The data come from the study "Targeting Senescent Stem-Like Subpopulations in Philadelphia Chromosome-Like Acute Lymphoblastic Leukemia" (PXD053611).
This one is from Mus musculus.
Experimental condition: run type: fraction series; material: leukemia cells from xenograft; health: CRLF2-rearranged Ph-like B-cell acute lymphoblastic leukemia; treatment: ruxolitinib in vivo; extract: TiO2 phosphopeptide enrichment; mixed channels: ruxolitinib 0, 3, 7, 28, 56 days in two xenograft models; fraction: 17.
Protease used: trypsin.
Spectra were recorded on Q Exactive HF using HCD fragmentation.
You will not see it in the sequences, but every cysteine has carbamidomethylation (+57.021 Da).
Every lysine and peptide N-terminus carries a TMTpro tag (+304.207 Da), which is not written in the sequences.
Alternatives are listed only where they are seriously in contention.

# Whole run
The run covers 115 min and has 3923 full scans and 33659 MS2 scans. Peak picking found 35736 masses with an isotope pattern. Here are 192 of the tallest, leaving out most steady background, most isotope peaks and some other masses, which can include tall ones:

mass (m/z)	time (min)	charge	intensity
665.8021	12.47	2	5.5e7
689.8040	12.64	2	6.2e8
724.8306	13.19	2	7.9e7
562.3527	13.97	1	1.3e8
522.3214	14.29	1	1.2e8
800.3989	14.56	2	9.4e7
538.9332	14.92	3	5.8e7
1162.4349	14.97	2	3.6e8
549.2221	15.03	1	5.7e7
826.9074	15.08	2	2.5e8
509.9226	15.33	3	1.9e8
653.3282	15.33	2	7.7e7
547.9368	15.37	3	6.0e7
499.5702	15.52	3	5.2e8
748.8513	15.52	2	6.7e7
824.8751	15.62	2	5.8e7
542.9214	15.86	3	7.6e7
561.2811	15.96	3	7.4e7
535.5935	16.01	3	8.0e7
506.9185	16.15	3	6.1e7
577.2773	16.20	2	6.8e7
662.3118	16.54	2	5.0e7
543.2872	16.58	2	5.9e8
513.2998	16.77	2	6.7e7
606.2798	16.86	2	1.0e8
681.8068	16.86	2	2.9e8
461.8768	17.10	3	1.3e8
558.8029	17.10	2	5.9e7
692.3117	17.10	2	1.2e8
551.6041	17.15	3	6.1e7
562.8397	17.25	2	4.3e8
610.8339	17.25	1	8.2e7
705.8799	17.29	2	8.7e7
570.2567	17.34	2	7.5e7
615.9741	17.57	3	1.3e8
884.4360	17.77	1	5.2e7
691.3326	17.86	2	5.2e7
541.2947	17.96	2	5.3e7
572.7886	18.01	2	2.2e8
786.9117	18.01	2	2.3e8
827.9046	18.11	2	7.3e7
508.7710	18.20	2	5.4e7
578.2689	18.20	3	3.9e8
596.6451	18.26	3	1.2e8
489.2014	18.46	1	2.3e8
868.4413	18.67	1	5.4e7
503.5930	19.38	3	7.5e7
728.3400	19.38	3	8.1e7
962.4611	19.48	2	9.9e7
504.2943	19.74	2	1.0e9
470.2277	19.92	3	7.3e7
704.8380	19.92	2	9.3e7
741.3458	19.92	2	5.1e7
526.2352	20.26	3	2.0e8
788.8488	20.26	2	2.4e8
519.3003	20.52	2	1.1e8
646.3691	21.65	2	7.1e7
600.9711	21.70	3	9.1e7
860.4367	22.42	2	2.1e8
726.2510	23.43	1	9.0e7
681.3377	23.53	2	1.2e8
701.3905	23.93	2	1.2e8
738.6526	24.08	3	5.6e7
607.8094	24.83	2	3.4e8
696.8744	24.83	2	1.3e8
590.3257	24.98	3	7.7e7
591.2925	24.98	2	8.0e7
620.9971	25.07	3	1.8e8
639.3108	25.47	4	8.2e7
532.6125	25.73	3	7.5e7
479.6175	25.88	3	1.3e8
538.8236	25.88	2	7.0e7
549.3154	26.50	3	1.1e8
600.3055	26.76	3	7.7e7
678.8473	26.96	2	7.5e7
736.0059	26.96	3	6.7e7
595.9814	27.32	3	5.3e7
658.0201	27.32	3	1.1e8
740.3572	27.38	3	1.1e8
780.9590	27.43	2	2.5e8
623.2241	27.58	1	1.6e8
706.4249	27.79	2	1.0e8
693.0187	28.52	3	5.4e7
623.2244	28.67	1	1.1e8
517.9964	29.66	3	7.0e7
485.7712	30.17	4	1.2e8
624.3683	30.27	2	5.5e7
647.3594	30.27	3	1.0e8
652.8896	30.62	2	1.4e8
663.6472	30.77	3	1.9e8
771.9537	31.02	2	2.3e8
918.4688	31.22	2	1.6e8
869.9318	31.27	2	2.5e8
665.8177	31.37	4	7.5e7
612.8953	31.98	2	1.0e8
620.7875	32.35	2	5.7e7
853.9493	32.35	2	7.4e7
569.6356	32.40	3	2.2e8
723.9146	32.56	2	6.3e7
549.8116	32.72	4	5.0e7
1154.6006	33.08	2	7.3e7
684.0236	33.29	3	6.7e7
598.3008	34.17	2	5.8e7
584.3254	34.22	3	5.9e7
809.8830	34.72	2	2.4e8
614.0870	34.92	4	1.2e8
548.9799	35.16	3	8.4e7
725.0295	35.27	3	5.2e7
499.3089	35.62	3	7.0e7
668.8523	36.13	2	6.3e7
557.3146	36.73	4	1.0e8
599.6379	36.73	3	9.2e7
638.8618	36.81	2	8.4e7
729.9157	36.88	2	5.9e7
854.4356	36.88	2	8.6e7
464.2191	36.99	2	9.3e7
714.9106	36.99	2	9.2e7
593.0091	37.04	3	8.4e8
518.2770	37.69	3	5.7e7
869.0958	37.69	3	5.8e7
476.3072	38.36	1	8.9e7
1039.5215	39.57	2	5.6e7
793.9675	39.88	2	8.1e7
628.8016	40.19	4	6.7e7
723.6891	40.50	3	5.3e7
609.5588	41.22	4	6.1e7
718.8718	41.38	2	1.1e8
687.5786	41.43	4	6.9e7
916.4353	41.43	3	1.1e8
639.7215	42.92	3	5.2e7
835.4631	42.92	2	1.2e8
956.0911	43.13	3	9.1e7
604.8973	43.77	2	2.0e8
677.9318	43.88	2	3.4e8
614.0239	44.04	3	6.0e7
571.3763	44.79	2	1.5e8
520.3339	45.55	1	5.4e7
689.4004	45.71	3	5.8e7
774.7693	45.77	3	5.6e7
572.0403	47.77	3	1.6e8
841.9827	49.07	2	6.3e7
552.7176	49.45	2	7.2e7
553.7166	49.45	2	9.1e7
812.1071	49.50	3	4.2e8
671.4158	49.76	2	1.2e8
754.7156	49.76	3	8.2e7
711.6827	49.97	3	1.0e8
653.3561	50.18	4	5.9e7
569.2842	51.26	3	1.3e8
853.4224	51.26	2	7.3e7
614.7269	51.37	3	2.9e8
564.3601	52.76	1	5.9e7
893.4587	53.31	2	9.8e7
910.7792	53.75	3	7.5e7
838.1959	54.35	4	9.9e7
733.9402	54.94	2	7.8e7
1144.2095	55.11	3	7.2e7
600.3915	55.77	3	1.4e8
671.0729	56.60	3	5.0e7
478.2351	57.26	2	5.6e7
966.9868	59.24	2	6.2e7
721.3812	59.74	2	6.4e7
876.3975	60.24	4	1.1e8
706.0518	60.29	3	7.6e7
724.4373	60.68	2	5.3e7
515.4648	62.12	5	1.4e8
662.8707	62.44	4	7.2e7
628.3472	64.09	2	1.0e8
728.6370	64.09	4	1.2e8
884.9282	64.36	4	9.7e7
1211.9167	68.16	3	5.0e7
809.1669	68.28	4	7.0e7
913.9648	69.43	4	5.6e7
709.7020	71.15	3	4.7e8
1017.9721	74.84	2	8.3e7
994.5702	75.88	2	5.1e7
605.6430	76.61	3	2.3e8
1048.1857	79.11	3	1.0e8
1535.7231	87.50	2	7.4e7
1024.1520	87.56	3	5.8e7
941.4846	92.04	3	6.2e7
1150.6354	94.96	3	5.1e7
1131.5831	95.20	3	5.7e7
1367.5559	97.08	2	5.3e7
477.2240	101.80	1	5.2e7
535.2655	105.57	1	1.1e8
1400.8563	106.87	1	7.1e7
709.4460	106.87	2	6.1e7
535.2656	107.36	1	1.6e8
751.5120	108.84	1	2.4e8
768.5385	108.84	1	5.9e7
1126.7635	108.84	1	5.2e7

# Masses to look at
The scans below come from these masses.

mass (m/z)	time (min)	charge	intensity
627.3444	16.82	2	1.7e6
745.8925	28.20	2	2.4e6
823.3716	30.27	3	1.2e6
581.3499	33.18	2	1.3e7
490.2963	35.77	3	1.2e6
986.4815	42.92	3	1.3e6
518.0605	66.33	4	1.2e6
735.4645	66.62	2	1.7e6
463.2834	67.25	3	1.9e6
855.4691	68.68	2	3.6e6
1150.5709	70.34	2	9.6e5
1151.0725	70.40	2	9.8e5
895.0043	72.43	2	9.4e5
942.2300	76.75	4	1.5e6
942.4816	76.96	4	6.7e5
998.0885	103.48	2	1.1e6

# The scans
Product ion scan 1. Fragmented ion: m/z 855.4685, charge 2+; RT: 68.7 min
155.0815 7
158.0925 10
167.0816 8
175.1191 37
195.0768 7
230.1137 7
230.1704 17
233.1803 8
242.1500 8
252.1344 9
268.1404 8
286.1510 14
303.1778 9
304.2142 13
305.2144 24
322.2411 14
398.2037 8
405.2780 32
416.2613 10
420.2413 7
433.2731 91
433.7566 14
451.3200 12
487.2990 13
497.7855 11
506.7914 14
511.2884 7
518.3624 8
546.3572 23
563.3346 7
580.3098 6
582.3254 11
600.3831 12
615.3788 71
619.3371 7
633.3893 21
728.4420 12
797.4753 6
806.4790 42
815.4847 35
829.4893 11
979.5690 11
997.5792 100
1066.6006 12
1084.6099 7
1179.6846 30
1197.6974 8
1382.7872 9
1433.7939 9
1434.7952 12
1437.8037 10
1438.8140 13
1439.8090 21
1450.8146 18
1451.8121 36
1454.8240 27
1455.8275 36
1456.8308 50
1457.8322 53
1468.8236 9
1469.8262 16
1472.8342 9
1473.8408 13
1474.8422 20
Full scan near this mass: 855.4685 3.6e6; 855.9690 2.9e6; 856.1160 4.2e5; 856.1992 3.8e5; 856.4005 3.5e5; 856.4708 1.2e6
ID: QLS(+79.97)PATQLAIQR - almost certain
Assigned peaks:
997.58 y9+
433.27 b1+
615.38 b3-H3PO4+
806.48 precursor-H3PO4++
175.12 y1+
405.28 a1+
1179.68 y11-H3PO4+
305.21 cleaved tag
546.36 b2+
286.15 y2-NH3+
487.30 y4+
1066.60 y10-H3PO4+
728.44 y6+
600.38 y5+
829.49 y7+
582.33 int PATQLA
979.57 y9-H2O+
416.26 y3+
158.09 y1-NH3+
303.18 y2+
398.20 int PATQ
242.15 int QL
518.36 a2+
230.11 int TQ
511.29 int PATQL

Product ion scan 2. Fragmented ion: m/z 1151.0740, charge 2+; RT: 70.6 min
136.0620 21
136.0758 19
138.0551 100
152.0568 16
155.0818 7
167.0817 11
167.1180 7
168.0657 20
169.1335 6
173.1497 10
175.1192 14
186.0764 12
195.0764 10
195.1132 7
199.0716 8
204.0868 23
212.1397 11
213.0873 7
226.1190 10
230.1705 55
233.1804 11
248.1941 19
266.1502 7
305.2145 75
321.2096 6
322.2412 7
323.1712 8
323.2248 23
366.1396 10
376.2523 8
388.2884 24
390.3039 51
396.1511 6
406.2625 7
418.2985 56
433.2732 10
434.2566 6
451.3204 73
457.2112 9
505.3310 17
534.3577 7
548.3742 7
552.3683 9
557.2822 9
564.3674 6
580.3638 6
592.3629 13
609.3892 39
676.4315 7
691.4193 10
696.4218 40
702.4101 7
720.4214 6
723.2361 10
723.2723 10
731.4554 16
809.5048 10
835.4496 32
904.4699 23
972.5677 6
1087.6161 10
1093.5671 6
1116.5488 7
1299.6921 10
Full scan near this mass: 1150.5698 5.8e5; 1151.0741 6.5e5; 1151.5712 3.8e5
ID: ISSQDS(+79.97)PDNYLSGTK isolated at M+1 - almost certain
Assigned peaks:
305.21 cleaved tag
451.32 y1+
418.30 b1+
390.30 a1+
696.42 y4+
609.39 y3+
835.45 b5+
904.47 b6-H3PO4+
136.08 Y immonium
505.33 b2+
592.36 b3+
809.50 y5+
552.37 y2+
534.36 y2-H2O+
702.41 b4-H2O+
1116.55 b8-H3PO4+
972.57 y6+
564.37 a3+
720.42 b4+

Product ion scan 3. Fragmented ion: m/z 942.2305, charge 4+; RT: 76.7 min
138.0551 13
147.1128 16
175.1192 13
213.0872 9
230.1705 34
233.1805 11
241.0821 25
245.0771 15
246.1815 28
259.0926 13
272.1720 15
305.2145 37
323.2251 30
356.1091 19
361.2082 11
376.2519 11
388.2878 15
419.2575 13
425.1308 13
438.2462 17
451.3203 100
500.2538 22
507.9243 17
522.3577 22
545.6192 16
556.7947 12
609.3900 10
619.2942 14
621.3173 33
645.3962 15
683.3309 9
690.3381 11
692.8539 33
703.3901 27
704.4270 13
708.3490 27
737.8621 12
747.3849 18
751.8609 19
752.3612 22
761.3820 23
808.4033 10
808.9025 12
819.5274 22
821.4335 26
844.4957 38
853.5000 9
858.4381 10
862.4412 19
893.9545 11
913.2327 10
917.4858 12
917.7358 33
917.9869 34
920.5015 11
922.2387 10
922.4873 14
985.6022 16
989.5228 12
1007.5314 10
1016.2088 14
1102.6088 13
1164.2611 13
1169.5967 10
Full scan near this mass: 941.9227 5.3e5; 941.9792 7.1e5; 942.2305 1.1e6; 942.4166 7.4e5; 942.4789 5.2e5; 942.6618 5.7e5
ID: NSDSIVSLPQS(+79.97)DRSSSSSQESLNRPLSAK isolated at M+1 - less likely; alternatively NSDSIVSLPQSDRS(+79.97)SSSSQESLNRPLSAK isolated at M+1 - less likely; alternatively NSDSIVSLPQSDRSSS(+79.97)SSQESLNRPLSAK isolated at M+1 - less likely; alternatively NSDSIVSLPQSDRSSSSS(+79.97)QESLNRPLSAK isolated at M+1 - less likely
The site of the modification is ambiguous.
Assigned peaks (best match):
451.32 y1+
305.21 cleaved tag
917.99 precursor-H3PO4++++ 13C2
917.74 precursor-H3PO4++++ 13C
621.32 b3+
708.35 b4+
821.43 b5+
819.53 y5+
522.36 y2+
645.40 y9++
1102.61 b8-H2O+
419.26 b1+
989.52 b7-H2O+
917.49 precursor-H3PO4++++
690.34 b4-H2O+
920.50 b6+
609.39 y3+
1007.53 b7+

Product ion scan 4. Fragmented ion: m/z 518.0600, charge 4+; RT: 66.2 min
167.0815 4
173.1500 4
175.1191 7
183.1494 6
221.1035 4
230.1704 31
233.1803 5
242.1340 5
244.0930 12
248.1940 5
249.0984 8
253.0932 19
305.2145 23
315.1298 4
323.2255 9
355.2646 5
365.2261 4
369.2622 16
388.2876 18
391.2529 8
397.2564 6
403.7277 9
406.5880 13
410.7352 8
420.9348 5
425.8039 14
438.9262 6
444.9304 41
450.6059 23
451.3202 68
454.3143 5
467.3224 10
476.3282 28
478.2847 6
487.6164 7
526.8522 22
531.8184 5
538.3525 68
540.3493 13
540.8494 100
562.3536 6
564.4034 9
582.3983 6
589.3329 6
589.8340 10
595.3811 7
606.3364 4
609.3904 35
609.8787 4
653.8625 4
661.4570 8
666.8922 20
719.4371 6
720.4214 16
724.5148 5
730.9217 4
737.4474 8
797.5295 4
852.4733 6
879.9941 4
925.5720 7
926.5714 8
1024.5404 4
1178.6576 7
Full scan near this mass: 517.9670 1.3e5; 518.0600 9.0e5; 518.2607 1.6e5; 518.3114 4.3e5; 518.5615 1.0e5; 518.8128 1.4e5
ID: KLTEHDQASK - almost certain
Assigned peaks:
540.85 b4++
451.32 y1+
538.35 y2+
444.93 b6+++
609.39 y3+
476.33 b3++
305.21 cleaved tag
666.89 b6++
253.09 int HD
720.42 y4-NH3+
369.26 b1++
425.80 b2++
406.59 b5+++
244.09 int DQ
467.32 b3-H2O++
737.45 y4+
487.62 b7+++
719.44 y4-H2O+
852.47 y5+
730.92 b7++
315.13 int DQA

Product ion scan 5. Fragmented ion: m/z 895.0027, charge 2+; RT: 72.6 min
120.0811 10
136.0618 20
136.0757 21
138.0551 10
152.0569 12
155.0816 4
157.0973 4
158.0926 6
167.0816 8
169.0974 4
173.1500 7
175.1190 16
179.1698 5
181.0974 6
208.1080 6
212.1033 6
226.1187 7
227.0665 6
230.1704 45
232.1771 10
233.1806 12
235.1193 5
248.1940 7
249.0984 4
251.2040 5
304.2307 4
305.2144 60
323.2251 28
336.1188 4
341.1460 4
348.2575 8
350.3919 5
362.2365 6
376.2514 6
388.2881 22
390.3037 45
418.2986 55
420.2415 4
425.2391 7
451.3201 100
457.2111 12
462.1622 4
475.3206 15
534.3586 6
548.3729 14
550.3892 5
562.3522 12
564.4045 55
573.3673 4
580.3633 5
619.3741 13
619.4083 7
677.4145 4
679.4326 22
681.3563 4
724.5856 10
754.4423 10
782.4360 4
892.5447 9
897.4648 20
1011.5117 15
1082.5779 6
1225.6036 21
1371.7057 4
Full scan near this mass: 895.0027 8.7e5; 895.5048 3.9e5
ID: IGSGYDNVDIK - almost certain
Assigned peaks:
451.32 y1+
305.21 cleaved tag
564.40 y2+
418.30 b1+
390.30 a1+
679.43 y3+
136.08 Y immonium
1225.60 b9+
897.46 b6+
1011.51 b7+
475.32 b2+
619.37 b4+
562.35 b3+
754.44 a5+
892.54 y5+
534.36 a3+
782.44 b5+
1371.71 y10+
336.12 int GYD

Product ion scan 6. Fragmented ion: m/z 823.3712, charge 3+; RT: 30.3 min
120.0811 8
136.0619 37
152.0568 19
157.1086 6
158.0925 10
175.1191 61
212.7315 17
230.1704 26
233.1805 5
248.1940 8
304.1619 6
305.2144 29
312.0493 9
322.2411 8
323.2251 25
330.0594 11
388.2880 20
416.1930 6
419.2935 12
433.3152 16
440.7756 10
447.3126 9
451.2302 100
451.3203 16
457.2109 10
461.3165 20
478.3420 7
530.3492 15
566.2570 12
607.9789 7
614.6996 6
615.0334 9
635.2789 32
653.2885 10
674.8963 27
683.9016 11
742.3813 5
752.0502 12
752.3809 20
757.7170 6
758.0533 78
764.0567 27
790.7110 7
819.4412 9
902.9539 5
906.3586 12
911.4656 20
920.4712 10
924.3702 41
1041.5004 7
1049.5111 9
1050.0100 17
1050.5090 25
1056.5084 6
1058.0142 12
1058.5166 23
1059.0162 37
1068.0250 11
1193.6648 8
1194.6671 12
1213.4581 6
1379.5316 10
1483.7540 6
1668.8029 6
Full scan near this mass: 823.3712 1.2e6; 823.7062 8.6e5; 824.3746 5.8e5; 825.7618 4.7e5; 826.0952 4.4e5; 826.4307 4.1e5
ID: RKPS(+79.97)SSDSSDS(+79.97)DFER - highly likely; alternatively RKPS(+79.97)SSDSS(+79.97)DSDFER - less likely; alternatively RKPS(+79.97)SSDS(+79.97)SDSDFER - less likely
The site of the modification is ambiguous.
Assigned peaks (best match):
451.23 y3+
175.12 y1+
924.37 y8-H3PO4+
635.28 y5-H3PO4+
305.21 cleaved tag
674.90 b7-H3PO4++
461.32 b1+
530.35 b4-H3PO4++
566.26 y4+
158.09 y1-NH3+
447.31 b2++
819.44 b10-H3PO4++
120.08 F immonium
790.71 precursor-H3PO4+++
157.11 y1-H2O+
1213.46 y11-H3PO4+
304.16 y2+

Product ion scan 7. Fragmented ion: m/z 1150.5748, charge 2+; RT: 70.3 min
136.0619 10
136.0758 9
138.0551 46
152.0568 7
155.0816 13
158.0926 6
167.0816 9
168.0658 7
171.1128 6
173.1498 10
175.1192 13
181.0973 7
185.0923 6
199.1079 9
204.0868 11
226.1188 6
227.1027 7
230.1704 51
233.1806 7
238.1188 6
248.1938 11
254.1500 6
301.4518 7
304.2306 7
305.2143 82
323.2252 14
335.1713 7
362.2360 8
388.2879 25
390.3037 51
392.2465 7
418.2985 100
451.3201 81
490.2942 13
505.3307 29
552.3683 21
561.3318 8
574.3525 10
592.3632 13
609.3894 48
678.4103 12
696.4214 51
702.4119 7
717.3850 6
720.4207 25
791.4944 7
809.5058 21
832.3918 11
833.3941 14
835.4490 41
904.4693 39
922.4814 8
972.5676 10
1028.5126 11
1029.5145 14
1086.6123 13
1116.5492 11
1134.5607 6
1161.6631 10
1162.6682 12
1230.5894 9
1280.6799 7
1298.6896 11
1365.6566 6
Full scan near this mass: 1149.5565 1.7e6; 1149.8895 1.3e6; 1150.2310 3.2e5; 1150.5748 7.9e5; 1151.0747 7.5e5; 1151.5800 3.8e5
ID: ISSQDS(+79.97)PDNYLSGTK - almost certain
Assigned peaks:
418.30 b1+
305.21 cleaved tag
451.32 y1+
696.42 y4+
390.30 a1+
609.39 y3+
835.45 b5+
904.47 b6-H3PO4+
505.33 b2+
720.42 b4+
552.37 y2+
809.51 y5+
592.36 b3+
1086.61 y7+
678.41 y4-H2O+
1298.69 y9+
1116.55 b8-H3PO4+
972.57 y6+
574.35 b3-H2O+
136.08 Y immonium
1230.59 b9-H3PO4+
791.49 y5-H2O+
702.41 b4-H2O+
1280.68 y9-H2O+

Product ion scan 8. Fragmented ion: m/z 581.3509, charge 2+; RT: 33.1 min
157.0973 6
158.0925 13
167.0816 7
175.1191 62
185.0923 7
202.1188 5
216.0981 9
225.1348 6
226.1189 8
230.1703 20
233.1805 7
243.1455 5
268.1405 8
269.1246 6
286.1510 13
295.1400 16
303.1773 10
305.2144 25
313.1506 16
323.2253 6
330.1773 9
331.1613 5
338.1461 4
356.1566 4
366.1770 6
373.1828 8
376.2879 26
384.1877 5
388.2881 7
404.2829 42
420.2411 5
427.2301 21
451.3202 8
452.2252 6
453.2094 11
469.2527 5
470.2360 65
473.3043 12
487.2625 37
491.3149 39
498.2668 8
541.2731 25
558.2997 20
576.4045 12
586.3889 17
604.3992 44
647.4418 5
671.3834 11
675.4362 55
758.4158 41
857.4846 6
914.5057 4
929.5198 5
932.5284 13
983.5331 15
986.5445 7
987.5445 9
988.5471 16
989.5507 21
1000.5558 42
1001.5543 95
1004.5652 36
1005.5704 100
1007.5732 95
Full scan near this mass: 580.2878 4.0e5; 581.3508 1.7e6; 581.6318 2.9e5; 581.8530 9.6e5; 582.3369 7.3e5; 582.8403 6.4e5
ID: VSIAPSQR - almost certain
Assigned peaks:
470.24 y4-NH3+
175.12 y1+
675.44 b4+
604.40 b3+
404.28 b1+
758.42 y7+
491.31 b2+
487.26 y4+
376.29 a1+
305.21 cleaved tag
541.27 y5-NH3+
558.30 y5+
586.39 b3-H2O+
295.14 int PSQ-H2O
313.15 int PSQ
158.09 y1-NH3+
286.15 y2-NH3+
473.30 b2-H2O+
576.40 a3+
671.38 y6+
303.18 y2+
216.10 int SQ
373.18 y3-NH3+
185.09 int PS
167.08 int PS-H2O
157.10 int PS-CO
384.19 int APSQ
647.44 a4+
469.25 y4-H2O+

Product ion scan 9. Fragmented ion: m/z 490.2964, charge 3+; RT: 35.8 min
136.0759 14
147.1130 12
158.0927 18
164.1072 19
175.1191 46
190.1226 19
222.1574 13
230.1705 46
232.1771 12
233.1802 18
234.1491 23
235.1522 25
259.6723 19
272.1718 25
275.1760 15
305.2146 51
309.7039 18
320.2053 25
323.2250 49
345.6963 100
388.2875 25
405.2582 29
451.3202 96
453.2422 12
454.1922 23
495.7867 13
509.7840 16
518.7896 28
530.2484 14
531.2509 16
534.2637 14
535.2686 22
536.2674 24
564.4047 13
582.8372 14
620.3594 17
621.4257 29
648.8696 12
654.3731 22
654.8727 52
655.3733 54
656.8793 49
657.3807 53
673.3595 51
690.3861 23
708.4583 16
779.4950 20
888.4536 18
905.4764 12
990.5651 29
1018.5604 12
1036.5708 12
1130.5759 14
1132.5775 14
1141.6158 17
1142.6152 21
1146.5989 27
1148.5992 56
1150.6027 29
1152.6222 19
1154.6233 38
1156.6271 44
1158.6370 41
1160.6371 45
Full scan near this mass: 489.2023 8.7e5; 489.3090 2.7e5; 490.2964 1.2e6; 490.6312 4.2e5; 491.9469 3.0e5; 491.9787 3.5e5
ID: GRGDASGLK - almost certain
Assigned peaks:
345.70 b4++
451.32 y1+
673.36 b4-NH3+
305.21 cleaved tag
621.43 y3+
990.57 a8+
690.39 b4+
779.50 y5+
259.67 b2++
888.45 b7-NH3+
509.78 b8++
708.46 y4+
564.40 y2+
1018.56 b8+
453.24 b7++
905.48 b7+

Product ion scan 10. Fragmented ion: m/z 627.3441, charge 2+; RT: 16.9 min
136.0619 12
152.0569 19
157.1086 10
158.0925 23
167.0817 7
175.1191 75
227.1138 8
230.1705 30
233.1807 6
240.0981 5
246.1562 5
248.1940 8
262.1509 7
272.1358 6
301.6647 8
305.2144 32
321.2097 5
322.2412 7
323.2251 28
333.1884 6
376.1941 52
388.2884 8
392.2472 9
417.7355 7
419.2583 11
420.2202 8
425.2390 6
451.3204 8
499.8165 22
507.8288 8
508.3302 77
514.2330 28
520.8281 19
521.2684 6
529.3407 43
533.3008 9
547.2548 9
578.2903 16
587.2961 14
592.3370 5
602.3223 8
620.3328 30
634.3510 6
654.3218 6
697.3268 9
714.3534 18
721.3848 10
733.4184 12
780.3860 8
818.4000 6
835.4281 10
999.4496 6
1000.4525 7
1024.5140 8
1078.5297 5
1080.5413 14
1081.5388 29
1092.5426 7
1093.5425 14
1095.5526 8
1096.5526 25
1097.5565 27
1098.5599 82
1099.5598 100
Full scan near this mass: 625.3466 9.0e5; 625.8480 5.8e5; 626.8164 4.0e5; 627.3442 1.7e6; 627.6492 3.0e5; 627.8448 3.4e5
ID: NNSITSSAR - almost certain
Assigned peaks:
175.12 y1+
305.21 cleaved tag
620.33 b3+
158.09 y1-NH3+
733.42 b4+
419.26 b1+
835.43 y8+
721.38 y7+
157.11 y1-H2O+
533.30 b2+
420.22 y4+
602.32 b3-H2O+
634.35 y6+
521.27 y5+
818.40 y8-NH3+
333.19 y3+
592.34 a3+
246.16 y2+

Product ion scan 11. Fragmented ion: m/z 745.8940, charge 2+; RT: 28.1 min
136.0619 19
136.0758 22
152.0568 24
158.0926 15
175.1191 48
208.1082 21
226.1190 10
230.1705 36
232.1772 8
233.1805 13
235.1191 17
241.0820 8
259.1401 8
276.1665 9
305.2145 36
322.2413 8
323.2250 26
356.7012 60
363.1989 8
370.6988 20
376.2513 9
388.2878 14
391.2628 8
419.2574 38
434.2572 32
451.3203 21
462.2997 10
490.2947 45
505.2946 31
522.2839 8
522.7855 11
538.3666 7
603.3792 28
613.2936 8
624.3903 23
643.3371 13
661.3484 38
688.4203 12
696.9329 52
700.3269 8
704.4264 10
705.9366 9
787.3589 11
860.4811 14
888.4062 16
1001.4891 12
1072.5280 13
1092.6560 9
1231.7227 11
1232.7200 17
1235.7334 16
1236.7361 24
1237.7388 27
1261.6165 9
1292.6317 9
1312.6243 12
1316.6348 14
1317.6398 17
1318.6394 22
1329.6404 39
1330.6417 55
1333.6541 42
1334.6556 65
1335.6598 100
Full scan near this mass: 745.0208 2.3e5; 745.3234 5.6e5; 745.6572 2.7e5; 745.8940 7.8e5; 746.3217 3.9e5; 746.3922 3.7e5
ID: NAITSSYSSTR - almost certain
Assigned peaks:
175.12 y1+
490.29 b2+
419.26 b1+
305.21 cleaved tag
603.38 b3+
136.08 Y immonium
888.41 y8+
158.09 y1-NH3+
860.48 b6-H2O+
1072.53 y10+
1001.49 y9+
787.36 y7+
462.30 a2+
704.43 b4+
276.17 y2+
363.20 y3+
391.26 a1+
700.33 y6+
613.29 y5+
259.14 y2-NH3+

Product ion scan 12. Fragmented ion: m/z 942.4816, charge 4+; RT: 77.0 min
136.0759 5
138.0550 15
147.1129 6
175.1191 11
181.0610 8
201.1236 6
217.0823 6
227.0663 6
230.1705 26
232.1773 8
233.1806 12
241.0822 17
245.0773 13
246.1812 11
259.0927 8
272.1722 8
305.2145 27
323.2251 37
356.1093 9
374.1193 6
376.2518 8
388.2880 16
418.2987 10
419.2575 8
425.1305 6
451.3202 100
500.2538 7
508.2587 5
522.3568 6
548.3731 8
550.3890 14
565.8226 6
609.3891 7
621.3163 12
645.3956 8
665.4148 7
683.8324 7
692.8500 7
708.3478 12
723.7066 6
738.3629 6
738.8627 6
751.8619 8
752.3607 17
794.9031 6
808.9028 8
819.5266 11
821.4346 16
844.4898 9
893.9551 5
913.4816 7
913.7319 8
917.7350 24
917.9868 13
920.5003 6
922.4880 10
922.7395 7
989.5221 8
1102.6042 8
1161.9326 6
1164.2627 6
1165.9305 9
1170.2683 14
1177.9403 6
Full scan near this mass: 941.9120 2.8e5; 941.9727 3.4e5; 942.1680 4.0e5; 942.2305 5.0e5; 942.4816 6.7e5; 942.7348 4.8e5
ID: NSDSIVS(+79.97)LPQSDRSSSSSQESLNRPLSAK isolated at M+2 - about even; alternatively NSDSIVSLPQS(+79.97)DRSSSSSQESLNRPLSAK isolated at M+2 - less likely; alternatively NSDSIVSLPQSDRSSSSS(+79.97)QESLNRPLSAK isolated at M+2 - less likely; alternatively NSDSIVSLPQSDRS(+79.97)SSSSQESLNRPLSAK isolated at M+2 - less likely
The site of the modification is ambiguous.
Assigned peaks (best match):
451.32 y1+
305.21 cleaved tag
821.43 b5+
621.32 b3+
708.35 b4+
819.53 y5+
645.40 y9++
1102.60 b8-H3PO4+
419.26 b1+
989.52 b7-H3PO4+
609.39 y3+
920.50 b6+
522.36 y2+

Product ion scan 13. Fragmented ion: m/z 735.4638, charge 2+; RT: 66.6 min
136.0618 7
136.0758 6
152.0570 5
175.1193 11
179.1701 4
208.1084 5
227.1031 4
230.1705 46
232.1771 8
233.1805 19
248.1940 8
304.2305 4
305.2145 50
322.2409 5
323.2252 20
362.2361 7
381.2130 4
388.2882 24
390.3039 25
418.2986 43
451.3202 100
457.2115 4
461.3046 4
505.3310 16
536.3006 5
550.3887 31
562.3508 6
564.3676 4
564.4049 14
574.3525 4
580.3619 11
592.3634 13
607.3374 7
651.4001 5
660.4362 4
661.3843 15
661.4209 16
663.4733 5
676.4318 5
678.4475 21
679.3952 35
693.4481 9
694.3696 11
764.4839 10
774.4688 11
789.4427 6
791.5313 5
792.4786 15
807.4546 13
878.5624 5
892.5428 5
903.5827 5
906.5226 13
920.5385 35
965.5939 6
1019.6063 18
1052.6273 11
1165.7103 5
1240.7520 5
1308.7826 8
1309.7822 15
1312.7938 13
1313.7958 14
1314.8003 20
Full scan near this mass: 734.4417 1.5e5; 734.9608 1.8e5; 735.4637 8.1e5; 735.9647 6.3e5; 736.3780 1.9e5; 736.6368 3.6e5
ID: LSSSIQVK - almost certain
Assigned peaks:
451.32 y1+
305.21 cleaved tag
418.30 b1+
920.54 b6+
679.40 b4+
550.39 y2+
390.30 a1+
678.45 y3+
1019.61 b7+
505.33 b2+
661.42 y3-NH3+
661.38 b4-H2O+
792.48 b5+
592.36 b3+
1052.63 y7+
774.47 b5-H2O+
764.48 a5+
965.59 y6+
651.40 a4+
791.53 y4+
878.56 y5+
892.54 a6+
660.44 y3-H2O+
564.37 a3+
574.35 b3-H2O+

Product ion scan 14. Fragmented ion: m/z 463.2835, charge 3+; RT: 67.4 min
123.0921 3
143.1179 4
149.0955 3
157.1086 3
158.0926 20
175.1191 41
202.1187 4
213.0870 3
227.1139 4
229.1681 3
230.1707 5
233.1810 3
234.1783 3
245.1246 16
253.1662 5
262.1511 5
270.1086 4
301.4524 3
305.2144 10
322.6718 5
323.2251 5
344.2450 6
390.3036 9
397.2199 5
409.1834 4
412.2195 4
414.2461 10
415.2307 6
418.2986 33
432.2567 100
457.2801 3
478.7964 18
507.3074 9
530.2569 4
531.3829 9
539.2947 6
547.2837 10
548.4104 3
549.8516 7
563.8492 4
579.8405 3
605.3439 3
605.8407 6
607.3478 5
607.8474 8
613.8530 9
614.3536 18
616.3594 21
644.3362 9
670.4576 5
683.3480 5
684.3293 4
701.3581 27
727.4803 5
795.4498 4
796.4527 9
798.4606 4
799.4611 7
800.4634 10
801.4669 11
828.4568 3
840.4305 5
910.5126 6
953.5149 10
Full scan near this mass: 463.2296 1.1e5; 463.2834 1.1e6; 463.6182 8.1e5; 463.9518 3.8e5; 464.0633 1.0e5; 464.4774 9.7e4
ID: ILRGPDGLSR - almost certain
Assigned peaks:
432.26 y4+
175.12 y1+
418.30 b1+
701.36 y7+
158.09 y1-NH3+
478.80 b6++
245.12 y2-NH3+
414.25 y4-H2O+
547.28 y5+
305.21 cleaved tag
953.51 y9-NH3+
507.31 b7++
531.38 b2+
390.30 a1+
644.34 y6+
415.23 y4-NH3+
344.25 b3++
840.43 y8-NH3+
322.67 y6++
683.35 y7-H2O+
670.46 b3-NH3+
262.15 y2+
727.48 b4-NH3+
270.11 int GPD
684.33 y7-NH3+
563.85 b8++
530.26 y5-NH3+
157.11 y1-H2O+
457.28 precursor-H2O+++
213.09 int PD

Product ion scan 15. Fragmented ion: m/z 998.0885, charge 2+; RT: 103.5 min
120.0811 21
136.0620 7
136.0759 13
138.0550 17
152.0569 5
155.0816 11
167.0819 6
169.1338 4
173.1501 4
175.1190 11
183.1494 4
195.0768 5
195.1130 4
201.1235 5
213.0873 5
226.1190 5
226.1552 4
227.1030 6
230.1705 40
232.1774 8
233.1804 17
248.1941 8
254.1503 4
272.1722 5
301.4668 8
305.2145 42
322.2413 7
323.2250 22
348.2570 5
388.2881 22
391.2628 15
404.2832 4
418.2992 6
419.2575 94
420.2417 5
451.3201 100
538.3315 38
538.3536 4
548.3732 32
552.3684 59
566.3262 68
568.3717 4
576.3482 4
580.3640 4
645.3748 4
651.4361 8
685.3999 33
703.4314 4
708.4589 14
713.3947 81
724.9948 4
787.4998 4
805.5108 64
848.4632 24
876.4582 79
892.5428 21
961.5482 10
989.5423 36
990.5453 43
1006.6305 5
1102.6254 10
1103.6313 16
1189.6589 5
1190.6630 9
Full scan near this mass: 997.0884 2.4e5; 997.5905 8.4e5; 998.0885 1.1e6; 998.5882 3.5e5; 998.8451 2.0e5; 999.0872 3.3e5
ID: NFFYIISPGVTK isolated at M+1 - almost certain
Assigned peaks:
451.32 y1+
419.26 b1+
713.39 b3+
876.46 b4+
566.33 b2+
805.51 y5+
552.37 y2+
990.55 b5+ 13C
305.21 cleaved tag
538.33 a2+
989.54 b5+
685.40 a3+
848.46 a4+
892.54 y6+
120.08 F immonium
1103.63 b6+ 13C
391.26 a1+
708.46 y4+
136.08 Y immonium
155.08 int PG
1102.63 b6+
961.55 a5+
1190.66 b7+ 13C
651.44 y3+
201.12 int IS
1189.66 b7+
787.50 y5-H2O+
254.15 int PGV

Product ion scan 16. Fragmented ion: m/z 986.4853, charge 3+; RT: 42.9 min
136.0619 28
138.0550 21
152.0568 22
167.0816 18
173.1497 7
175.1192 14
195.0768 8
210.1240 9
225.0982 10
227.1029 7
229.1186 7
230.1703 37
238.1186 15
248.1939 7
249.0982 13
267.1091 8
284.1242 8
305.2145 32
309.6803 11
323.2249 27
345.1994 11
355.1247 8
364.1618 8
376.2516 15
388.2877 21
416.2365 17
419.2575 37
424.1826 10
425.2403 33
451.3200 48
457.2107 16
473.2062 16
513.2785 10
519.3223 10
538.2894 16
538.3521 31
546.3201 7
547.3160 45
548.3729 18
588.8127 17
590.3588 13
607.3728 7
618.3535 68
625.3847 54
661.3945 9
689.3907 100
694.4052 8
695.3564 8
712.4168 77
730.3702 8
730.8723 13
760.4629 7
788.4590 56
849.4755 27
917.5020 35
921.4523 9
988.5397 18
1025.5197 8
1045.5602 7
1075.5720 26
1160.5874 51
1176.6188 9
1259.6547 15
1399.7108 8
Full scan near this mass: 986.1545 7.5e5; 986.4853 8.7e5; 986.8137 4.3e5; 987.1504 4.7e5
ID: NQAAVEAGDVAS(+79.97)PADTPEHSSSK isolated at M+1 - highly likely
Assigned peaks:
689.39 b4+
712.42 y4+
618.35 b3+
788.46 b5+
625.38 y3+
1160.59 b9+
451.32 y1+
547.32 b2+
419.26 b1+
917.50 b6+
425.24 y5++
305.21 cleaved tag
538.35 y2+
849.48 y5+
1075.57 y7+
988.54 b7+
588.81 y8++
416.24 y5-H2O++
538.29 y7++
1259.65 b10+
590.36 a3+
730.87 y11++ 13C
249.10 int EH-H2O
225.10 int HS
519.32 a2+
1176.62 y8+
661.39 a4+
284.12 int PAD
267.11 int EH
694.41 y4-H2O+
364.16 int PEH
730.37 y11++
1399.71 b12-H3PO4+
227.10 int PE
607.37 y3-H2O+
1045.56 b8+
229.12 int VE
760.46 a5+

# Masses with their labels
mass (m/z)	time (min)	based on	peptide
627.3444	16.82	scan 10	NNSITSSAR
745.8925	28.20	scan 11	NAITSSYSSTR
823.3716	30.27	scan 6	RKPS(+79.97)SSDSSDS(+79.97)DFER (site uncertain)
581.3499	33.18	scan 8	VSIAPSQR
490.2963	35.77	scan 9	GRGDASGLK
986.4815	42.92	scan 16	NQAAVEAGDVAS(+79.97)PADTPEHSSSK isolated at M+1
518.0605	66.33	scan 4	KLTEHDQASK
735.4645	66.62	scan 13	LSSSIQVK
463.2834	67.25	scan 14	ILRGPDGLSR
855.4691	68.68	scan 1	QLS(+79.97)PATQLAIQR
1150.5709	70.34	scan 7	ISSQDS(+79.97)PDNYLSGTK
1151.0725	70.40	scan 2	ISSQDS(+79.97)PDNYLSGTK isolated at M+1
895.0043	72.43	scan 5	IGSGYDNVDIK
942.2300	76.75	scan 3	NSDSIVSLPQS(+79.97)DRSSSSSQESLNRPLSAK isolated at M+1 (only a guess)
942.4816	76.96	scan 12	NSDSIVS(+79.97)LPQSDRSSSSSQESLNRPLSAK isolated at M+2 (only a guess)
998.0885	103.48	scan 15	NFFYIISPGVTK isolated at M+1